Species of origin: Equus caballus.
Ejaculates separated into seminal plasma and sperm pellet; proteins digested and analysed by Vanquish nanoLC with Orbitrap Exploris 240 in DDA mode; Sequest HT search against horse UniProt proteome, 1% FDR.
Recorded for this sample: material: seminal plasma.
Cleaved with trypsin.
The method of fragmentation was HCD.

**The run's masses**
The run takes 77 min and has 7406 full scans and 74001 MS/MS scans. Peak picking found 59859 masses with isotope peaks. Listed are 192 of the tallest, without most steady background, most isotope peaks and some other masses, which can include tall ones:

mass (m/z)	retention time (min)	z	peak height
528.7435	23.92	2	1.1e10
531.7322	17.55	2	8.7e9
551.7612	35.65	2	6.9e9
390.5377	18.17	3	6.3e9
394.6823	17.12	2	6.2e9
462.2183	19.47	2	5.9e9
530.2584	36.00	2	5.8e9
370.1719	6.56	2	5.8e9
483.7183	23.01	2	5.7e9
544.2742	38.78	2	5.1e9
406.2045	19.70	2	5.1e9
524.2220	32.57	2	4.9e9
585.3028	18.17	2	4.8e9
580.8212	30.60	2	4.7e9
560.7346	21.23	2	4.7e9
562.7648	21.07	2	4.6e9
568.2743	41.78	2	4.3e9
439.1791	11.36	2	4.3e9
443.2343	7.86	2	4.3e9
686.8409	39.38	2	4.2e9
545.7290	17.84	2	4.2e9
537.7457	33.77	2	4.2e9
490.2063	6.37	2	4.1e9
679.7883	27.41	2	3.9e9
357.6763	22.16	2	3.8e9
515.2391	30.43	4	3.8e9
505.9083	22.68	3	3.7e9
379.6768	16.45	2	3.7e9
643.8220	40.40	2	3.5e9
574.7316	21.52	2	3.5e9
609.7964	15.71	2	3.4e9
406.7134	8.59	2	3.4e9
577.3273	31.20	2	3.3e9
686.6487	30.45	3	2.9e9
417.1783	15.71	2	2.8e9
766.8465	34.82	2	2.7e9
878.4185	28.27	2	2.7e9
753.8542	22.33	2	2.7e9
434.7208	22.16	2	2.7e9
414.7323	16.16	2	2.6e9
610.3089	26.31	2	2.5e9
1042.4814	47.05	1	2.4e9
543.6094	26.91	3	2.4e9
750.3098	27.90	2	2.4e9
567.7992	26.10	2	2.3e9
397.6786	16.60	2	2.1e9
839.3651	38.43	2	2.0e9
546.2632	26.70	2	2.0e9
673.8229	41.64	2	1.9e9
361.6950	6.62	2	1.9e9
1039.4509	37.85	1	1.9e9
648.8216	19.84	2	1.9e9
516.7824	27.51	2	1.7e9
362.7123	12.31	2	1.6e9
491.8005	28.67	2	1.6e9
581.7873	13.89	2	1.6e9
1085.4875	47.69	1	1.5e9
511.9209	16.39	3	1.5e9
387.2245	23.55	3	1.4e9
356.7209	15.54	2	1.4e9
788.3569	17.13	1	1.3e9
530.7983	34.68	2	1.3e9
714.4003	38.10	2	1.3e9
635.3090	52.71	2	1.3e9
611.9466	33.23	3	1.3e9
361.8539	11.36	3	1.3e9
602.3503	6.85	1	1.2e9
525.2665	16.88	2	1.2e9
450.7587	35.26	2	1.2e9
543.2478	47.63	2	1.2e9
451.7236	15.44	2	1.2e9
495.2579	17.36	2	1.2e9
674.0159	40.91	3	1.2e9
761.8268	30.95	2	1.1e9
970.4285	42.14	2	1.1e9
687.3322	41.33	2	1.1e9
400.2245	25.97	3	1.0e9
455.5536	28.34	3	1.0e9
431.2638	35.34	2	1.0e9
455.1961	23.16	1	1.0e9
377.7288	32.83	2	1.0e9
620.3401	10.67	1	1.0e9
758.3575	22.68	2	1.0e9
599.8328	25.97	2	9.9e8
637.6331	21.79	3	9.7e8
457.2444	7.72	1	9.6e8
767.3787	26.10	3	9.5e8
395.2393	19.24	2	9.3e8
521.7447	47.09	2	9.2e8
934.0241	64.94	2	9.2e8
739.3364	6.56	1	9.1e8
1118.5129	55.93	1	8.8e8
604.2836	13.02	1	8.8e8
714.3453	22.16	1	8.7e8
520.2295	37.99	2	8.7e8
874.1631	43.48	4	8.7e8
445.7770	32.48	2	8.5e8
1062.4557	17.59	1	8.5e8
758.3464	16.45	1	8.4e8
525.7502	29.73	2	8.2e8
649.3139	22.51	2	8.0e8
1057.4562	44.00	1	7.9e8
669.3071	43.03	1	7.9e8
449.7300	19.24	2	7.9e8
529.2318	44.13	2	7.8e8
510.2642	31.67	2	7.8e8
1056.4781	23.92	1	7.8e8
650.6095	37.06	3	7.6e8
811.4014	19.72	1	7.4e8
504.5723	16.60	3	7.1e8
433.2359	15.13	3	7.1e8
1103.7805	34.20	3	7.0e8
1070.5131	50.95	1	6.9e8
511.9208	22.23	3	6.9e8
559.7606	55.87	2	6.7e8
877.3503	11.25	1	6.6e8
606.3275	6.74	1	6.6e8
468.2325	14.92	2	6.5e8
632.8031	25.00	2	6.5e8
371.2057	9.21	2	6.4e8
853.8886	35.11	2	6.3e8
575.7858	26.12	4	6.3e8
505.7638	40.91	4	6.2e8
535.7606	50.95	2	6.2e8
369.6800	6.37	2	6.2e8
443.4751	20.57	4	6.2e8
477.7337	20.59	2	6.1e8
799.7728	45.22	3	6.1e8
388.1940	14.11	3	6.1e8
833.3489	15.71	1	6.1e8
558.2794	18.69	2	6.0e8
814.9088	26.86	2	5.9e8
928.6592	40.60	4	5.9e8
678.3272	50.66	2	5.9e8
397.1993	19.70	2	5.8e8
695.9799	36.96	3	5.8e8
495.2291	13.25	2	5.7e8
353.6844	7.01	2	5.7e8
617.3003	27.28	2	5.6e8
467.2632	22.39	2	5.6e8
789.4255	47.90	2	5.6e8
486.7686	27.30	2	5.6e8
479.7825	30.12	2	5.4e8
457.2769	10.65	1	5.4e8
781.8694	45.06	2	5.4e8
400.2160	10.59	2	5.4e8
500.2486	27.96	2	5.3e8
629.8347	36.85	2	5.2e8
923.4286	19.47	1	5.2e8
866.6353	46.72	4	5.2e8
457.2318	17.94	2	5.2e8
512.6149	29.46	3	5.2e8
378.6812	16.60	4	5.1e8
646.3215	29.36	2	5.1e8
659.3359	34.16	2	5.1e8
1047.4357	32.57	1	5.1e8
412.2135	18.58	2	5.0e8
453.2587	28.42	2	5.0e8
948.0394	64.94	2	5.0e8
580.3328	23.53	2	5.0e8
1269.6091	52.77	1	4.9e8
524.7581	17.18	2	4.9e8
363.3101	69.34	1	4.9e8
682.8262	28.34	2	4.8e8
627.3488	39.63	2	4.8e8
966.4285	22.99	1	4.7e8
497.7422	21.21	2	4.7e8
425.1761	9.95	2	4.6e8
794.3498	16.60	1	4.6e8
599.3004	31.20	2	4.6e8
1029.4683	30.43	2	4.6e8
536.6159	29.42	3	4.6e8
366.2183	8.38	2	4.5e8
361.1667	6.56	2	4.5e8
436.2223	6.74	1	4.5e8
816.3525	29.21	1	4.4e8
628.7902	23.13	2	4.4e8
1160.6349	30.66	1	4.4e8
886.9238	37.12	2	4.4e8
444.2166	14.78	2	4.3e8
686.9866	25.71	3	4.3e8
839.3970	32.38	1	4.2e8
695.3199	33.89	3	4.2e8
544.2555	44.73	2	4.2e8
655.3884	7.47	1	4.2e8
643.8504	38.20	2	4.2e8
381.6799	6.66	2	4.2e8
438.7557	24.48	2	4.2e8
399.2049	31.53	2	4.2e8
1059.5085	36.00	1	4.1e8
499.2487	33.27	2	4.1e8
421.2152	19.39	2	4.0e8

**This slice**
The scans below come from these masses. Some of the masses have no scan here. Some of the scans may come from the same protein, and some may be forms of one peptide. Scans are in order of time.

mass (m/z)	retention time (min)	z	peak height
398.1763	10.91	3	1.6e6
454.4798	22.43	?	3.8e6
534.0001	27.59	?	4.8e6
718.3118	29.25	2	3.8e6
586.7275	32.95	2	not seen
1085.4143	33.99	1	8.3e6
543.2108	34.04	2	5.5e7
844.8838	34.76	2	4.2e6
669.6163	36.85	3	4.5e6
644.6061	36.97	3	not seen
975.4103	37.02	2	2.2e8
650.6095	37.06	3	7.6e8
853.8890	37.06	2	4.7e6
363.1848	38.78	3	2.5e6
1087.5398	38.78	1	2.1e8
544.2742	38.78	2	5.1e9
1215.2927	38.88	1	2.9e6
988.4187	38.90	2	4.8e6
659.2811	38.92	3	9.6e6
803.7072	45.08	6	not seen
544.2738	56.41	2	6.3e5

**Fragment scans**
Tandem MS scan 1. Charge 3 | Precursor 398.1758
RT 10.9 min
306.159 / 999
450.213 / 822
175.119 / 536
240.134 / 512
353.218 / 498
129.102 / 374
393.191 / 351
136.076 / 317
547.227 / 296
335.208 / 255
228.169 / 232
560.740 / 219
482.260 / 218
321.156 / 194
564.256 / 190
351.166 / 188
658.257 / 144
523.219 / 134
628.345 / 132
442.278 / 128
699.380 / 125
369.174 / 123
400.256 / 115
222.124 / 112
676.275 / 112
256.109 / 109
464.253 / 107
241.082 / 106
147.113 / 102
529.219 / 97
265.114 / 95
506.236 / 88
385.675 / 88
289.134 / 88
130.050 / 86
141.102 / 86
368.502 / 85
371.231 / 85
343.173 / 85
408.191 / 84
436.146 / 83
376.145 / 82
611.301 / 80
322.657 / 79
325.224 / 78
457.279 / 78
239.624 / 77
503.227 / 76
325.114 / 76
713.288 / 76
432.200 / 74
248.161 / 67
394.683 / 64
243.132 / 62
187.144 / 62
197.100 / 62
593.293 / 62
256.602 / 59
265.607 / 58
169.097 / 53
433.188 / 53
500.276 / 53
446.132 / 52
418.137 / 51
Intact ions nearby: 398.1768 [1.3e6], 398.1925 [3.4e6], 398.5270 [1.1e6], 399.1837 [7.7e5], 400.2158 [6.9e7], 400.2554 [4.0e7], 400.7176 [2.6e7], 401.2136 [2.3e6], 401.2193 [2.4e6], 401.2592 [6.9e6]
Interpreted peaks: 129.102 is y1-H2O, 136.076 is imm(Y), 147.113 is y1, 248.161 is y2, 343.173 is b3, 408.191 is y3, 503.227 is y7(2+), 506.236 is b4, 523.219 is y4, 560.740 is y8(2+)
What it could be:
  ADRYYDC[Carbamidomethyl]TK via the M+1 peak, 90%
From: a variant or close relative of Seminal plasma protein HSP-1 (P81121)

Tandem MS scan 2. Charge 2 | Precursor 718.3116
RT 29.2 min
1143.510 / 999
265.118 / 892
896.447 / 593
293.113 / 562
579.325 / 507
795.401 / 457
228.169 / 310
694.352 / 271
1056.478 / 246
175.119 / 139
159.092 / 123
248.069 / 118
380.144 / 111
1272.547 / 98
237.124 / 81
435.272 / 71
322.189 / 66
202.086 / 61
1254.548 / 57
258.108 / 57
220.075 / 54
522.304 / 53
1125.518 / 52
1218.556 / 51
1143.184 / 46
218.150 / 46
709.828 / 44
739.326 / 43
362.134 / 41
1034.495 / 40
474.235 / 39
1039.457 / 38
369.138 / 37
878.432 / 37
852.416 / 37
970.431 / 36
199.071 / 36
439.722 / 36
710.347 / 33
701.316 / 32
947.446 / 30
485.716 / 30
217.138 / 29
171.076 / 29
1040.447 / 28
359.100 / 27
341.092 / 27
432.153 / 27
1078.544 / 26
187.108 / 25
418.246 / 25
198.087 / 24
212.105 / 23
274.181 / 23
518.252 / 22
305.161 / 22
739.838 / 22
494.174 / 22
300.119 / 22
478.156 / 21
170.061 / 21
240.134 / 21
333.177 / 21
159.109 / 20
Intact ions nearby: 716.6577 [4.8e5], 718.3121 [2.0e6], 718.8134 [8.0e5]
Interpreted peaks: 175.119 is y1, 220.075 is int. SC[Carbamidomethyl]-CO, 248.069 is int. SC[Carbamidomethyl], 265.118 is a2, 293.113 is b2, 305.161 is y2-NH3, 322.189 is y2, 362.134 is b3-H2O, 380.144 is b3, 418.246 is y3-NH3, 435.272 is y3, 439.722 is y8-H2O(2+), 522.304 is y4, 579.325 is y5, 694.352 is y6, 795.401 is y7, 878.432 is y8-H2O, 896.447 is y8, 1039.457 is y9-NH3, 1056.478 is y9, 1143.510 is y10, 1254.548 is y11-H2O, 1272.547 is y11
What it could be:
  YESC[Carbamidomethyl]TTDGSLFR, 99%
From: a variant or close relative of Seminal plasma protein HSP-1 (P81121)

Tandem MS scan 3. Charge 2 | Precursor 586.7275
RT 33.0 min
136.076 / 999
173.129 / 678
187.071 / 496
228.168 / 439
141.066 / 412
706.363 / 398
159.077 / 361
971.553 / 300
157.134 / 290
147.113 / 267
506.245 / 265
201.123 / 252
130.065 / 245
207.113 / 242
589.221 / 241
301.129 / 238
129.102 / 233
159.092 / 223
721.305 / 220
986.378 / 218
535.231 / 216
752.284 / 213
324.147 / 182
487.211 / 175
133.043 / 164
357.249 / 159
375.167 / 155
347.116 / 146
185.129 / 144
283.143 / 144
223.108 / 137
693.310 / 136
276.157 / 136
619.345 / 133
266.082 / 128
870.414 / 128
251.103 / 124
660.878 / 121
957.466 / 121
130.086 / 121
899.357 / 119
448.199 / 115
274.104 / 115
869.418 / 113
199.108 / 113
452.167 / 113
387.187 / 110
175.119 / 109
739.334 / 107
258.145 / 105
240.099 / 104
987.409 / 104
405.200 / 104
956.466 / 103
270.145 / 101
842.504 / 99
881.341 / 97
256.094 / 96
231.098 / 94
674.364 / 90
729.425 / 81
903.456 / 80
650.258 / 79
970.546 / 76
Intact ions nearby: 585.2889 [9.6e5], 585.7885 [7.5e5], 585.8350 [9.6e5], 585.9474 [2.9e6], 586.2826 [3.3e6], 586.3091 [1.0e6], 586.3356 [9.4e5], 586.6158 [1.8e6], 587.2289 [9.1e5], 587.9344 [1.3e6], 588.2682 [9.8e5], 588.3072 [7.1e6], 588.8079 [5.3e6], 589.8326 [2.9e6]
Interpreted peaks: 133.043 is imm(C(cam)), 136.076 is imm(Y), 159.077 is a2, 159.092 is imm(W), 187.071 is b2, 256.094 is b3-H2O, 266.082 is y2, 274.104 is b3, 448.199 is int. FYH, 452.167 is y3, 487.211 is int. YHW, 535.231 is int. SFYH, 589.221 is y4, 721.305 is b6, 752.284 is y5, 881.341 is y6-H2O, 899.357 is y6, 986.378 is y7
What it could be:
  ADSFYHWC[Carbamidomethyl]S, 99%
From: a variant or close relative of Seminal plasma protein HSP-1 (P81121)

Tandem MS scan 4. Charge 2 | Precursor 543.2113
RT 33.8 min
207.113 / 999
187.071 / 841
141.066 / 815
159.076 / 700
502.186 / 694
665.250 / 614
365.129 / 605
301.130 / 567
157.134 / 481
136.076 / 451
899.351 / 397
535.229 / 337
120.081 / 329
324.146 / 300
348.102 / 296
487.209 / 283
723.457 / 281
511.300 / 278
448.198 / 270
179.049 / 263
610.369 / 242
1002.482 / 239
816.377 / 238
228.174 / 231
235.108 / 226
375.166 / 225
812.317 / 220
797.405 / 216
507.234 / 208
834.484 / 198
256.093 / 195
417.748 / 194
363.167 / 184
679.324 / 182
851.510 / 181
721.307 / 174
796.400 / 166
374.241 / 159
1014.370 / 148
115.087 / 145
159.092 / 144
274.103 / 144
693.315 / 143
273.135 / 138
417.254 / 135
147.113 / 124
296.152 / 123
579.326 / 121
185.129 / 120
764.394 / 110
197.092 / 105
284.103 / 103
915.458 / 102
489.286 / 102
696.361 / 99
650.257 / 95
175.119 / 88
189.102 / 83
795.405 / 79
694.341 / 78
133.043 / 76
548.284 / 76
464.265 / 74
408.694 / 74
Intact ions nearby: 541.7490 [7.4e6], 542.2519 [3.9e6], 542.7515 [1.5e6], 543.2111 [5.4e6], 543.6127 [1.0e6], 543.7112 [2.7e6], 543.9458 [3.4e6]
Compared with scan 3, this peptide measures about 87.03 Da lighter. Recurring here: that scan's b2 and b3. Moved by the same mass: that scan's y2 to 179.049 (y1 here), y3 to 365.129 (y2 here), y4 to 502.186 (y3 here), y5 to 665.250 (y4 here), y6 to 812.317 (y5 here).
Interpreted peaks: 120.081 is imm(F), 133.043 is imm(C(cam)), 136.076 is imm(Y), 159.076 is a2, 159.092 is imm(W), 179.049 is y1, 187.071 is b2, 256.093 is b3-H2O, 274.103 is b3, 365.129 is y2, 448.198 is int. FYH, 487.209 is int. YHW, 502.186 is y3, 535.229 is int. SFYH, 665.250 is y4, 812.317 is y5, 899.351 is y6, 1014.370 is y7
What it could be:
  ADSFYHWC[Carbamidomethyl], 99%
From: a variant or close relative of Seminal plasma protein HSP-1 (P81121)

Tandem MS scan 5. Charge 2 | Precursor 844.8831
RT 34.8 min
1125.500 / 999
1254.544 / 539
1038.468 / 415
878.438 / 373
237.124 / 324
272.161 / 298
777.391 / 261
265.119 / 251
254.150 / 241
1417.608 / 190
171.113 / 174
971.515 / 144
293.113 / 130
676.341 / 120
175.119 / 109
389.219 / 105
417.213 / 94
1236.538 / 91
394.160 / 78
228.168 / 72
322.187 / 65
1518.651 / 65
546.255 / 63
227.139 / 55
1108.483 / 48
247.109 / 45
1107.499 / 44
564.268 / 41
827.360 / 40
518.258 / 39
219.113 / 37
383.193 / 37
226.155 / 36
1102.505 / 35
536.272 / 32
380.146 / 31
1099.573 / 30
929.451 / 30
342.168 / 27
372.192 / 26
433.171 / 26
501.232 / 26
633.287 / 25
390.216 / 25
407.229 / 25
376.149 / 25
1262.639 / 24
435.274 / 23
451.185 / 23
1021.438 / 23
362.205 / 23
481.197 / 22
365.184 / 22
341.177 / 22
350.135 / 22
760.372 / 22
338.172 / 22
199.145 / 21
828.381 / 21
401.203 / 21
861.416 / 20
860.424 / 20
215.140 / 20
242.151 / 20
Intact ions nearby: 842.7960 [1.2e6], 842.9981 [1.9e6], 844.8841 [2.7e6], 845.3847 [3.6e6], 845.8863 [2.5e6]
Compared with scan 2, this peptide measures about 253.14 Da heavier. Recurring here: that scan's y1, y2 and y3.
Interpreted peaks: 171.113 is b2, 175.119 is y1, 215.140 is int. LT, 237.124 is int. TY-CO, 247.109 is int. TY-H2O, 254.150 is b3-H2O, 265.119 is int. TY, 272.161 is b3, 293.113 is int. YE, 322.187 is y2, 376.149 is int. TYE-H2O, 380.146 is int. YES, 394.160 is int. TYE, 417.213 is b4-H2O, 435.274 is y3, 481.197 is int. TYES, 536.272 is a5, 546.255 is b5-H2O, 564.268 is b5, 633.287 is b6-H2O, 676.341 is y6, 777.391 is y7, 860.424 is y8-H2O, 861.416 is y8-NH3, 878.438 is y8, 1021.438 is y9-NH3, 1038.468 is y9, 1107.499 is y10-H2O, 1108.483 is y10-NH3, 1125.500 is y10, 1236.538 is y11-H2O, 1254.544 is y11, 1417.608 is y12, 1518.651 is y13
What it could be:
  GLTYESC[Carbamidomethyl]TTD[Dehydrated]GSLFR, 55%
  GLTYESC[Carbamidomethyl]TTDGS[Dehydrated]LFR, 30%
Too few site-determining ions to place the modification firmly.
From: a variant or close relative of Seminal plasma protein HSP-1 (P81121)

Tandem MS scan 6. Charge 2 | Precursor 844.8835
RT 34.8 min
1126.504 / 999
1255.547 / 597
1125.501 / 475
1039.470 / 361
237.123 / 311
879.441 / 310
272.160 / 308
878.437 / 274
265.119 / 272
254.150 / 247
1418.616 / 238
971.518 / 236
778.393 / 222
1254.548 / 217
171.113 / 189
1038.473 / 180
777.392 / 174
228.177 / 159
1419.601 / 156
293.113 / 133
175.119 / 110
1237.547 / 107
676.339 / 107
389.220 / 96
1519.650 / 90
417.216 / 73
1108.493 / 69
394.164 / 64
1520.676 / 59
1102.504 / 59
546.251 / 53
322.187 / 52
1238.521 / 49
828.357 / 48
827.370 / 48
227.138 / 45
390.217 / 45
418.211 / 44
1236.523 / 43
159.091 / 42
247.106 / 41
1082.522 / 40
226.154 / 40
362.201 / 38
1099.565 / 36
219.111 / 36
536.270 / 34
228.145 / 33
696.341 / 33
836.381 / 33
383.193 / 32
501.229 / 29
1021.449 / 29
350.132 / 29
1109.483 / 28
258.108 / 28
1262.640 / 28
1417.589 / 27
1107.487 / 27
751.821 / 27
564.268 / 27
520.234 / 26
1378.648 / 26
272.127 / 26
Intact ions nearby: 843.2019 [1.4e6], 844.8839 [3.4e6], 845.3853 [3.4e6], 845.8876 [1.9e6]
Interpreted peaks: 171.113 is b2, 175.119 is y1, 254.150 is b3-H2O, 272.160 is b3, 322.187 is y2, 394.164 is int. TYE, 417.216 is b4-H2O, 536.270 is a5, 546.251 is b5-H2O, 564.268 is b5, 676.339 is y6, 777.392 is y7, 878.437 is y8, 1021.449 is y9-NH3, 1038.473 is y9, 1107.487 is y10-H2O, 1125.501 is y10, 1236.523 is y11-H2O, 1254.548 is y11
What it could be:
  GLTYESC[Carbamidomethyl]TTD[Dehydrated]GSLFR, 55%
  GLTYESC[Carbamidomethyl]TTDGS[Dehydrated]LFR, 30%
Too few site-determining ions to place the modification firmly.
From: a variant or close relative of Seminal plasma protein HSP-1 (P81121)

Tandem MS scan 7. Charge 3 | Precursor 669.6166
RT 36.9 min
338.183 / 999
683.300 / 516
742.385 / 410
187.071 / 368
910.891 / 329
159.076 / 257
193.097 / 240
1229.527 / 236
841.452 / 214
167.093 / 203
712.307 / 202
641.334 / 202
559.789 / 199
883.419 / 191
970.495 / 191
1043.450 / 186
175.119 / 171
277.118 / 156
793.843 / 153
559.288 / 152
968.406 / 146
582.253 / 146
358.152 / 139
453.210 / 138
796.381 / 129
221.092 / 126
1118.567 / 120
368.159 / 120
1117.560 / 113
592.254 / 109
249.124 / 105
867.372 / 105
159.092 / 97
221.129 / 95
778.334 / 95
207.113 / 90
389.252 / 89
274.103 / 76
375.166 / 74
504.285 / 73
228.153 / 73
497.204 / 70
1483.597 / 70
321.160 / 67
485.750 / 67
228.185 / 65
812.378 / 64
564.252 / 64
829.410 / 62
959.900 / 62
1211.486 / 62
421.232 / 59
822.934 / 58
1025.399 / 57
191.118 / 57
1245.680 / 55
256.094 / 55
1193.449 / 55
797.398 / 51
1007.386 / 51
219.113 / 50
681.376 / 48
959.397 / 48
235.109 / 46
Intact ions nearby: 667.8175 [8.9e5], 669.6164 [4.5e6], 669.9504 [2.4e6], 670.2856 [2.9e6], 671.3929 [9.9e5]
Interpreted peaks: 159.076 is a2, 159.092 is imm(W), 175.119 is y1, 187.071 is b2, 207.113 is int. SF-CO, 235.109 is int. SF, 256.094 is b3-H2O, 274.103 is b3, 321.160 is y2-NH3, 338.183 is y2, 358.152 is int. YH[Carbamidomethyl], 453.210 is y3, 582.253 is y4, 592.254 is int. SFYH[Carbamidomethyl], 683.300 is y5, 712.307 is y10(2+), 793.843 is y11(2+), 796.381 is y6, 867.372 is y12(2+), 883.419 is y7, 910.891 is y13(2+), 959.397 is y14-H2O(2+), 959.900 is y14-H2O(2+)+i, 968.406 is y14(2+), 1043.450 is y8, 1193.449 is b9-H2O, 1229.527 is y9
What it could be:
  ADSFYH[Carbamidomethyl]WC[Carbamidomethyl]SLTEDYR, 90%
From: a variant or close relative of Seminal plasma protein HSP-1 (P81121)

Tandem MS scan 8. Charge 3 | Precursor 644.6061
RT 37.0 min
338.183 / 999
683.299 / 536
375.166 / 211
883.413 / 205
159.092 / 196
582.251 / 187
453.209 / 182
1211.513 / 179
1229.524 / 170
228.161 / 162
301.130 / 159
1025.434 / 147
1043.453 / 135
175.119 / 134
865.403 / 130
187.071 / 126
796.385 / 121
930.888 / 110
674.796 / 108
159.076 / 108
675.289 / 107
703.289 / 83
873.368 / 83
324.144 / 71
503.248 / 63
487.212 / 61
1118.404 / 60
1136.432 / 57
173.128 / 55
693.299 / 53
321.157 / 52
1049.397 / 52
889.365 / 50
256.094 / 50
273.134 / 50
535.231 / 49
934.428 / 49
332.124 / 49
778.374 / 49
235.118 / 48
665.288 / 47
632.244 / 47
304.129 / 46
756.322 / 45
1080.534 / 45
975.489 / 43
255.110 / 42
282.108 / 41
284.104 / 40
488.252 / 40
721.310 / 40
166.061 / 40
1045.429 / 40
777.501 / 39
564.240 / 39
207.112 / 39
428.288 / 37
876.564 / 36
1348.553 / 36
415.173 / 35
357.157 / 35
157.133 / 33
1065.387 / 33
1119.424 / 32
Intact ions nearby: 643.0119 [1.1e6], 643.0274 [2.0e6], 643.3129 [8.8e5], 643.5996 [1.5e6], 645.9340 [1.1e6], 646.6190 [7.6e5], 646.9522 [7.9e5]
Interpreted peaks: none made
What it could be: no peptide assigned

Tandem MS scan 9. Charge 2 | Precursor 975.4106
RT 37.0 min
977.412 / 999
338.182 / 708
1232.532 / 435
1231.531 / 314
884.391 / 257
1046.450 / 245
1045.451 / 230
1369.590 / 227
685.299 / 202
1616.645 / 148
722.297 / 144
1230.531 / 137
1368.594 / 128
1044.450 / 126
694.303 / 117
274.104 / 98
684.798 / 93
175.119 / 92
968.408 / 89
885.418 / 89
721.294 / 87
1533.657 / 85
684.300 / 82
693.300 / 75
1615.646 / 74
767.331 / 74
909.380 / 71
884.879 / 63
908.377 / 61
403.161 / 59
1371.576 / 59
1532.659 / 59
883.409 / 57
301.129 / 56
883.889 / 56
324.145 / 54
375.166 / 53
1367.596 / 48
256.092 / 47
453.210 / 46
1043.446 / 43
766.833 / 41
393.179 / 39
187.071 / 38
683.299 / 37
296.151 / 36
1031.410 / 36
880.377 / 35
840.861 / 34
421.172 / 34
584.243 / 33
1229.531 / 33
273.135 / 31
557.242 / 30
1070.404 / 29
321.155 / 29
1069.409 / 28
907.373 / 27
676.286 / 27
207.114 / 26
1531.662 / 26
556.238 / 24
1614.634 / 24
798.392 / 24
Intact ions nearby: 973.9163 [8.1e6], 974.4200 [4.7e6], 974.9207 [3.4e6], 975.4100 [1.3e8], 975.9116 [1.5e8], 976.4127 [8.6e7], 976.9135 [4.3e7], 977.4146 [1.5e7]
Relative to scan 7, the neutral mass is about 57.02 Da lighter. Shared peaks include scan 7's b3, y1, y2, y3, y5, y7, y8 and y9.
Interpreted peaks: 175.119 is y1, 187.071 is b2, 256.092 is b3-H2O, 274.104 is b3, 321.155 is y2-NH3, 338.182 is y2, 393.179 is a4, 403.161 is b4-H2O, 421.172 is b4, 453.210 is y3, 683.299 is y5, 693.300 is a6, 721.294 is b6, 883.409 is y7, 907.373 is b7, 1043.446 is y8, 1229.531 is y9
What it could be:
  ADSFYHWC[Carbamidomethyl]SLTEDYR, 99%
From: a variant or close relative of Seminal plasma protein HSP-1 (P81121)

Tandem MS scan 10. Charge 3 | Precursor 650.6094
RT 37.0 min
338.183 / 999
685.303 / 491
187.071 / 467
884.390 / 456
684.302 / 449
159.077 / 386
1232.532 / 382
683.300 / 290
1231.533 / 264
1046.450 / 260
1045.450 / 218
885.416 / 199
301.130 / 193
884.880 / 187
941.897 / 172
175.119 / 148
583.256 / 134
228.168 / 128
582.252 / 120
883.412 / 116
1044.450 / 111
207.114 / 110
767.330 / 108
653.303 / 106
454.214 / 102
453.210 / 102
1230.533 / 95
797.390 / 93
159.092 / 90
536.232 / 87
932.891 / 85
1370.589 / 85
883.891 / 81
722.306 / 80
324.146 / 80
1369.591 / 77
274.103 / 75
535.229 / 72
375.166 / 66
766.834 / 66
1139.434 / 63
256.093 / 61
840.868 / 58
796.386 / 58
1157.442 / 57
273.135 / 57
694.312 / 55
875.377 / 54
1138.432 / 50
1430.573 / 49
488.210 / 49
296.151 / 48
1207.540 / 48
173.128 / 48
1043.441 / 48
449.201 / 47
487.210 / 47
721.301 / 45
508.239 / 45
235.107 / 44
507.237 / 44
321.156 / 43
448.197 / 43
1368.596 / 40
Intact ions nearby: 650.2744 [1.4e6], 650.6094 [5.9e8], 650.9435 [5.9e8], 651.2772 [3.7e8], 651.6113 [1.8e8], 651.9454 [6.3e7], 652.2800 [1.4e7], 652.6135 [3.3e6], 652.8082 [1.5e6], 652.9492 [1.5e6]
Same neutral mass as scan 9, in a different charge state and at about the same time. The peaks in common include scan 9's b3, b6, y1, y2, y3, y5, y7 and y8.
Interpreted peaks: 159.077 is a2, 159.092 is imm(W), 175.119 is y1, 187.071 is b2, 256.093 is b3-H2O, 274.103 is b3, 321.156 is y2-NH3, 338.183 is y2, 448.197 is int. FYH, 453.210 is y3, 487.210 is int. YHW, 535.229 is int. SFYH, 582.252 is y4, 683.300 is y5, 721.301 is b6, 796.386 is y6, 883.412 is y7, 1043.441 is y8
What it could be:
  ADSFYHWC[Carbamidomethyl]SLTEDYR, 99%
From: a variant or close relative of Seminal plasma protein HSP-1 (P81121)

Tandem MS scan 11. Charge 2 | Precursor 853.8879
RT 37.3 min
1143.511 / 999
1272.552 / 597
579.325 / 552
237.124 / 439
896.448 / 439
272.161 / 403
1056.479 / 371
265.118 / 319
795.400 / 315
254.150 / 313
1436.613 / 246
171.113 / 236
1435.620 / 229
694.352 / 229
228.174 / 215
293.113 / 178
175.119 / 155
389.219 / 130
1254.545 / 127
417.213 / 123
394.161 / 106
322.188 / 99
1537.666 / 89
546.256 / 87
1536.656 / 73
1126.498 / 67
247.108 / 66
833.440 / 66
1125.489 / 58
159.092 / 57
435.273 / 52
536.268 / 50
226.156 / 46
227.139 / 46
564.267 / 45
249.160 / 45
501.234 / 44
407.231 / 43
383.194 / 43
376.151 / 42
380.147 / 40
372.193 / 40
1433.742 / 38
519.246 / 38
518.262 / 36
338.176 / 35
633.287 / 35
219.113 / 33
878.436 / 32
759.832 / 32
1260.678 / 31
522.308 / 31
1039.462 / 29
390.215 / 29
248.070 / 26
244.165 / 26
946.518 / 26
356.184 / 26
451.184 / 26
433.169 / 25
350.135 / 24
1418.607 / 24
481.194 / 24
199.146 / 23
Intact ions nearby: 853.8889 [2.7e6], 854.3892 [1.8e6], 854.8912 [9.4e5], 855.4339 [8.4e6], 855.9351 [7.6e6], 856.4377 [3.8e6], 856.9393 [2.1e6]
Against scan 2, this peptide measures about 271.15 Da heavier. Shared peaks include scan 2's y4, y5, y6, y7, y8, y9, y10 and y11. Moved by the same mass: that scan's b2 to 564.267 (b5 here).
Interpreted peaks: 171.113 is b2, 175.119 is y1, 237.124 is int. TY-CO, 244.165 is a3, 247.108 is int. TY-H2O, 248.070 is int. SC[Carbamidomethyl], 254.150 is b3-H2O, 265.118 is int. TY, 272.161 is b3, 293.113 is int. YE, 322.188 is y2, 376.151 is int. TYE-H2O, 380.147 is int. YES, 394.161 is int. TYE, 417.213 is b4-H2O, 435.273 is y3, 481.194 is int. TYES, 522.308 is y4, 546.256 is b5-H2O, 564.267 is b5, 579.325 is y5, 633.287 is b6-H2O, 694.352 is y6, 759.832 is y13-H2O(2+), 795.400 is y7, 878.436 is y8-H2O, 896.448 is y8, 1039.462 is y9-NH3, 1056.479 is y9, 1143.511 is y10, 1254.545 is y11-H2O, 1272.552 is y11, 1435.620 is y12, 1436.613 is y12+i, 1536.656 is y13, 1537.666 is y13+i
What it could be:
  GLTYESC[Carbamidomethyl]TTDGSLFR, 99%
From: a variant or close relative of Seminal plasma protein HSP-1 (P81121)

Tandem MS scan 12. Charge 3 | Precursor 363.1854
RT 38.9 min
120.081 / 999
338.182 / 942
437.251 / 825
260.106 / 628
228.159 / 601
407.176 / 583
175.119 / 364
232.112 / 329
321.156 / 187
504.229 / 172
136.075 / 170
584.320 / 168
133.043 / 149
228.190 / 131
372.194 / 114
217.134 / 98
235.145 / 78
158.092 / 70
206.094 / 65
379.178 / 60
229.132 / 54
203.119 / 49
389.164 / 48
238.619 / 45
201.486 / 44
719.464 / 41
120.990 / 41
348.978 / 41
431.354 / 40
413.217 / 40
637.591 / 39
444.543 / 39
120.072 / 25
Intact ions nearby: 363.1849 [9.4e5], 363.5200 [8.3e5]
Interpreted peaks: 120.081 is imm(F), 133.043 is a1, 136.075 is imm(Y), 158.092 is y1-NH3, 175.119 is y1, 232.112 is a2, 260.106 is b2, 321.156 is y2-NH3, 338.182 is y2, 379.178 is a3, 389.164 is b3-H2O, 407.176 is b3, 437.251 is y3, 504.229 is b4, 584.320 is y4
What it could be:
  C[Carbamidomethyl]VFPFVYR, 99%
From: a variant or close relative of Seminal plasma protein HSP-1 (P81121)

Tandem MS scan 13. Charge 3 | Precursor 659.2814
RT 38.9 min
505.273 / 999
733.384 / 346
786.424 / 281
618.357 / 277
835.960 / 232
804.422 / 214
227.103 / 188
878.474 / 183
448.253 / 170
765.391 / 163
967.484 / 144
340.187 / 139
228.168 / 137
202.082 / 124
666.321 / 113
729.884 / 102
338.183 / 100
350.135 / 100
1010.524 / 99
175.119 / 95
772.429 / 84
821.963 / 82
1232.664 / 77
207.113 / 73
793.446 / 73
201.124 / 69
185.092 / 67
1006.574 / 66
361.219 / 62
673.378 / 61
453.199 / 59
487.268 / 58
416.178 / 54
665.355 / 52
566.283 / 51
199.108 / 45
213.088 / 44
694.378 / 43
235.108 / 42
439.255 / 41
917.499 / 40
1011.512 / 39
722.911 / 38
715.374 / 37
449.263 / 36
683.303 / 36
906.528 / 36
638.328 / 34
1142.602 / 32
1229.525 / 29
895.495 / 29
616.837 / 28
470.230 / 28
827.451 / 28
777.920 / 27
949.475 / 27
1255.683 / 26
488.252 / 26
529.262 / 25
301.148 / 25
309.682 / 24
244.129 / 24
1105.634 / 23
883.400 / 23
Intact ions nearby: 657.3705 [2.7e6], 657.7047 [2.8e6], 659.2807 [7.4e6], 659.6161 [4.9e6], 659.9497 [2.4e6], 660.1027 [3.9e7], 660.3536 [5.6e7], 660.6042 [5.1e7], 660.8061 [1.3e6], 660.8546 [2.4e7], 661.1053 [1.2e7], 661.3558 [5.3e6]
Interpreted peaks: 175.119 is y1, 185.092 is a2, 213.088 is b2, 338.183 is y2, 683.303 is y5, 1229.525 is y9
What it could be:
  [Delta:H(2)C(2)]-ADSFYHWC[Carbamidomethyl]SLTEDYR, 40%
From: a variant or close relative of Seminal plasma protein HSP-1 (P81121), if the peptide is right

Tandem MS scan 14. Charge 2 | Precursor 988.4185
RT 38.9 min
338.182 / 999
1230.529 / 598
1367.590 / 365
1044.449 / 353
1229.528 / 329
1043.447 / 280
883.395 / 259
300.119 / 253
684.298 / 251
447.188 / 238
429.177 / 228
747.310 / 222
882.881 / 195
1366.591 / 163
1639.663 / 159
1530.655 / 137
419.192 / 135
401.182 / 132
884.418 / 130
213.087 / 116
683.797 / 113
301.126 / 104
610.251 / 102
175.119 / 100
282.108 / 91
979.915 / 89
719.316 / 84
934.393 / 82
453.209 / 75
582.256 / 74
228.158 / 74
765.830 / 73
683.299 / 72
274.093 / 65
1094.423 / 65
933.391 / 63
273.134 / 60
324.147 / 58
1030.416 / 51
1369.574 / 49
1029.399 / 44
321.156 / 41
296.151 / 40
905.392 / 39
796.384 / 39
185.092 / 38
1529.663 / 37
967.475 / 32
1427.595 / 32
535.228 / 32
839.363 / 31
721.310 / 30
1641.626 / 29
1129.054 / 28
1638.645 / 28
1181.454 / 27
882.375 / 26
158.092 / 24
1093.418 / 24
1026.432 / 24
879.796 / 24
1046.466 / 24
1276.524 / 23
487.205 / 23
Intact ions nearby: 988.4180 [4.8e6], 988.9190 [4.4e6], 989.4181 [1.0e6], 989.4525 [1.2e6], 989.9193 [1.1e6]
Against scan 9, this peptide measures about 26.02 Da heavier. The peaks in common include scan 9's y1, y2, y3, y5, y8 and y9. Shifted by that mass: that scan's b2 to 213.087, b3 to 300.119, b4 to 447.188, b6 to 747.310, b7 to 933.391.
Interpreted peaks: 158.092 is y1-NH3, 175.119 is y1, 185.092 is a2, 213.087 is b2, 282.108 is b3-H2O, 296.151 is int. HW-CO, 300.119 is b3, 321.156 is y2-NH3, 324.147 is int. HW, 338.182 is y2, 419.192 is a4, 429.177 is b4-H2O, 447.188 is b4, 453.209 is y3, 487.205 is int. YHW, 535.228 is int. SFYH, 582.256 is y4, 610.251 is b5, 683.299 is y5, 683.797 is y10(2+), 719.316 is a6, 747.310 is b6, 796.384 is y6, 882.375 is y13(2+), 905.392 is a7, 933.391 is b7, 1043.447 is y8, 1044.449 is y8+i, 1093.418 is b8, 1229.528 is y9, 1366.591 is y10, 1638.645 is b13
What it could be:
  [Delta:H(2)C(2)]-ADSFYHWC[Carbamidomethyl]SLTEDYR, 90%
From: a variant or close relative of Seminal plasma protein HSP-1 (P81121)

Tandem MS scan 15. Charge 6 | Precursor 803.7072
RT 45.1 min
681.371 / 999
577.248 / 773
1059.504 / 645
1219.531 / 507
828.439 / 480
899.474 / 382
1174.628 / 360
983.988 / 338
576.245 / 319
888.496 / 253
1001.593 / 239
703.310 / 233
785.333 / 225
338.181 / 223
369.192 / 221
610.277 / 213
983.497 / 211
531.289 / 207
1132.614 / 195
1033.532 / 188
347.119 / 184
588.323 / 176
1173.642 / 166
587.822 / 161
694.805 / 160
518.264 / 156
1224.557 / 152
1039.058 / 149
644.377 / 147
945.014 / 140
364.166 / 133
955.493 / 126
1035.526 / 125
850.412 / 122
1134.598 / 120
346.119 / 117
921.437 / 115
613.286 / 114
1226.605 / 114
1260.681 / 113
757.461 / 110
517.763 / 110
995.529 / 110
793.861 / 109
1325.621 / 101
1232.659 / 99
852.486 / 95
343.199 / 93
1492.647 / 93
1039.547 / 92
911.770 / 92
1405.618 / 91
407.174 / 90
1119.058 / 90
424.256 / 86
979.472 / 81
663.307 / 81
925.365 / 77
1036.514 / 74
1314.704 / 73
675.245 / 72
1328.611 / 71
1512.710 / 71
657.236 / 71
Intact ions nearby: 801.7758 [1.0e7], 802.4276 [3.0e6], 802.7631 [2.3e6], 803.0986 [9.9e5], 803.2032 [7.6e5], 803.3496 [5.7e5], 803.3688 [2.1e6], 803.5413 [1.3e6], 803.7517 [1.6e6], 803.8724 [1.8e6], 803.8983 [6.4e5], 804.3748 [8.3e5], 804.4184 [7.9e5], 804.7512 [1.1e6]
Interpreted peaks: 407.174 is b3, 663.307 is y11(2+), 850.412 is y7, 911.770 is y23(3+), 1224.557 is y10, 1325.621 is y11
What it could be:
  C[Carbamidomethyl]VFPFVYRGLTYESC[Carbamidomethyl]TTDGSLFRISWC[Carbamidomethyl]SVTPNYDHHGAWK via the M+3 peak, 60%
From: a variant or close relative of Seminal plasma protein HSP-1 (P81121), if the peptide is right

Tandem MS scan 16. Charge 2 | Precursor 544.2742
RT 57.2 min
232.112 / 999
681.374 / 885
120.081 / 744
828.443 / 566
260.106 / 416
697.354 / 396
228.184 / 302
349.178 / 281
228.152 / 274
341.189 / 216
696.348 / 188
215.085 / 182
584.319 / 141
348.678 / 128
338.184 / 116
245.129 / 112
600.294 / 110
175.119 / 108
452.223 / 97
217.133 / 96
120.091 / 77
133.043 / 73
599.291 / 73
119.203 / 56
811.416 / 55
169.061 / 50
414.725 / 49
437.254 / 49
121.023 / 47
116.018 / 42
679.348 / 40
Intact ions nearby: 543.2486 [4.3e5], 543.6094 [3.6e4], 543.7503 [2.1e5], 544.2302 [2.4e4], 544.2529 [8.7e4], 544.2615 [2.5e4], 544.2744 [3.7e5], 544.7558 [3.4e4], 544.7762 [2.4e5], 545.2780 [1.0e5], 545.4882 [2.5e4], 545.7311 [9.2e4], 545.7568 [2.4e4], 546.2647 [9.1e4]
The same neutral mass as scan 12, in a different charge state, but 18 min later. The peaks in common include scan 12's b2, y1, y2, y3 and y4.
Interpreted peaks: 120.081 is imm(F), 133.043 is a1, 175.119 is y1, 217.133 is int. FP-CO, 232.112 is a2, 245.129 is int. FP, 260.106 is b2, 338.184 is y2, 341.189 is y5(2+), 414.725 is y6(2+), 437.254 is y3, 584.319 is y4, 681.374 is y5, 811.416 is y6-NH3, 828.443 is y6
What it could be:
  C[Carbamidomethyl]VFPFVYR, 99%
From: a variant or close relative of Seminal plasma protein HSP-1 (P81121)

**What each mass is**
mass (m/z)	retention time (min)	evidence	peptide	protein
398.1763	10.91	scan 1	ADRYYDC[Carbamidomethyl]TK via the M+1 peak	a variant or close relative of Seminal plasma protein HSP-1 (P81121)
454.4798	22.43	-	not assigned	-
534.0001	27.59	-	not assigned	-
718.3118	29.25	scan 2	YESC[Carbamidomethyl]TTDGSLFR	a variant or close relative of Seminal plasma protein HSP-1 (P81121)
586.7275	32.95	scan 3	ADSFYHWC[Carbamidomethyl]S	a variant or close relative of Seminal plasma protein HSP-1 (P81121)
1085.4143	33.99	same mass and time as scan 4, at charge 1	ADSFYHWC[Carbamidomethyl]	a variant or close relative of Seminal plasma protein HSP-1 (P81121)
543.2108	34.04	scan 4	ADSFYHWC[Carbamidomethyl]	a variant or close relative of Seminal plasma protein HSP-1 (P81121)
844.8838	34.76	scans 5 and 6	GLTYESC[Carbamidomethyl]TTD[Dehydrated]GSLFR (site uncertain)	a variant or close relative of Seminal plasma protein HSP-1 (P81121)
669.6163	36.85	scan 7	ADSFYH[Carbamidomethyl]WC[Carbamidomethyl]SLTEDYR	a variant or close relative of Seminal plasma protein HSP-1 (P81121)
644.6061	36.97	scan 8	not assigned	-
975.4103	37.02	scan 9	ADSFYHWC[Carbamidomethyl]SLTEDYR	a variant or close relative of Seminal plasma protein HSP-1 (P81121)
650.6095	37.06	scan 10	ADSFYHWC[Carbamidomethyl]SLTEDYR	a variant or close relative of Seminal plasma protein HSP-1 (P81121)
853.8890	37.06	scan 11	GLTYESC[Carbamidomethyl]TTDGSLFR	a variant or close relative of Seminal plasma protein HSP-1 (P81121)
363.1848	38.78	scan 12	C[Carbamidomethyl]VFPFVYR	a variant or close relative of Seminal plasma protein HSP-1 (P81121)
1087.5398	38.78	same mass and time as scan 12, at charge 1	C[Carbamidomethyl]VFPFVYR	a variant or close relative of Seminal plasma protein HSP-1 (P81121)
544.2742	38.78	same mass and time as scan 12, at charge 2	C[Carbamidomethyl]VFPFVYR	a variant or close relative of Seminal plasma protein HSP-1 (P81121)
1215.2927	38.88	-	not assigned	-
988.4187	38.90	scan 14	[Delta:H(2)C(2)]-ADSFYHWC[Carbamidomethyl]SLTEDYR	a variant or close relative of Seminal plasma protein HSP-1 (P81121)
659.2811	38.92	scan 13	[Delta:H(2)C(2)]-ADSFYHWC[Carbamidomethyl]SLTEDYR (only a guess)	a variant or close relative of Seminal plasma protein HSP-1 (P81121), if the peptide is right
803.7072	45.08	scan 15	C[Carbamidomethyl]VFPFVYRGLTYESC[Carbamidomethyl]TTDGSLFRISWC[Carbamidomethyl]SVTPNYDHHGAWK via the M+3 peak (uncertain)	a variant or close relative of Seminal plasma protein HSP-1 (P81121), if the peptide is right
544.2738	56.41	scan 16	C[Carbamidomethyl]VFPFVYR	a variant or close relative of Seminal plasma protein HSP-1 (P81121)

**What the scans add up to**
- Scans 1, 2, 3, 4, 5, 6, 7, 9, 10, 11, 12, 14 and 16: 7 peptides of Seminal plasma protein HSP-1 (P81121) or of its close relatives. Scans 13 and 15 may belong here too.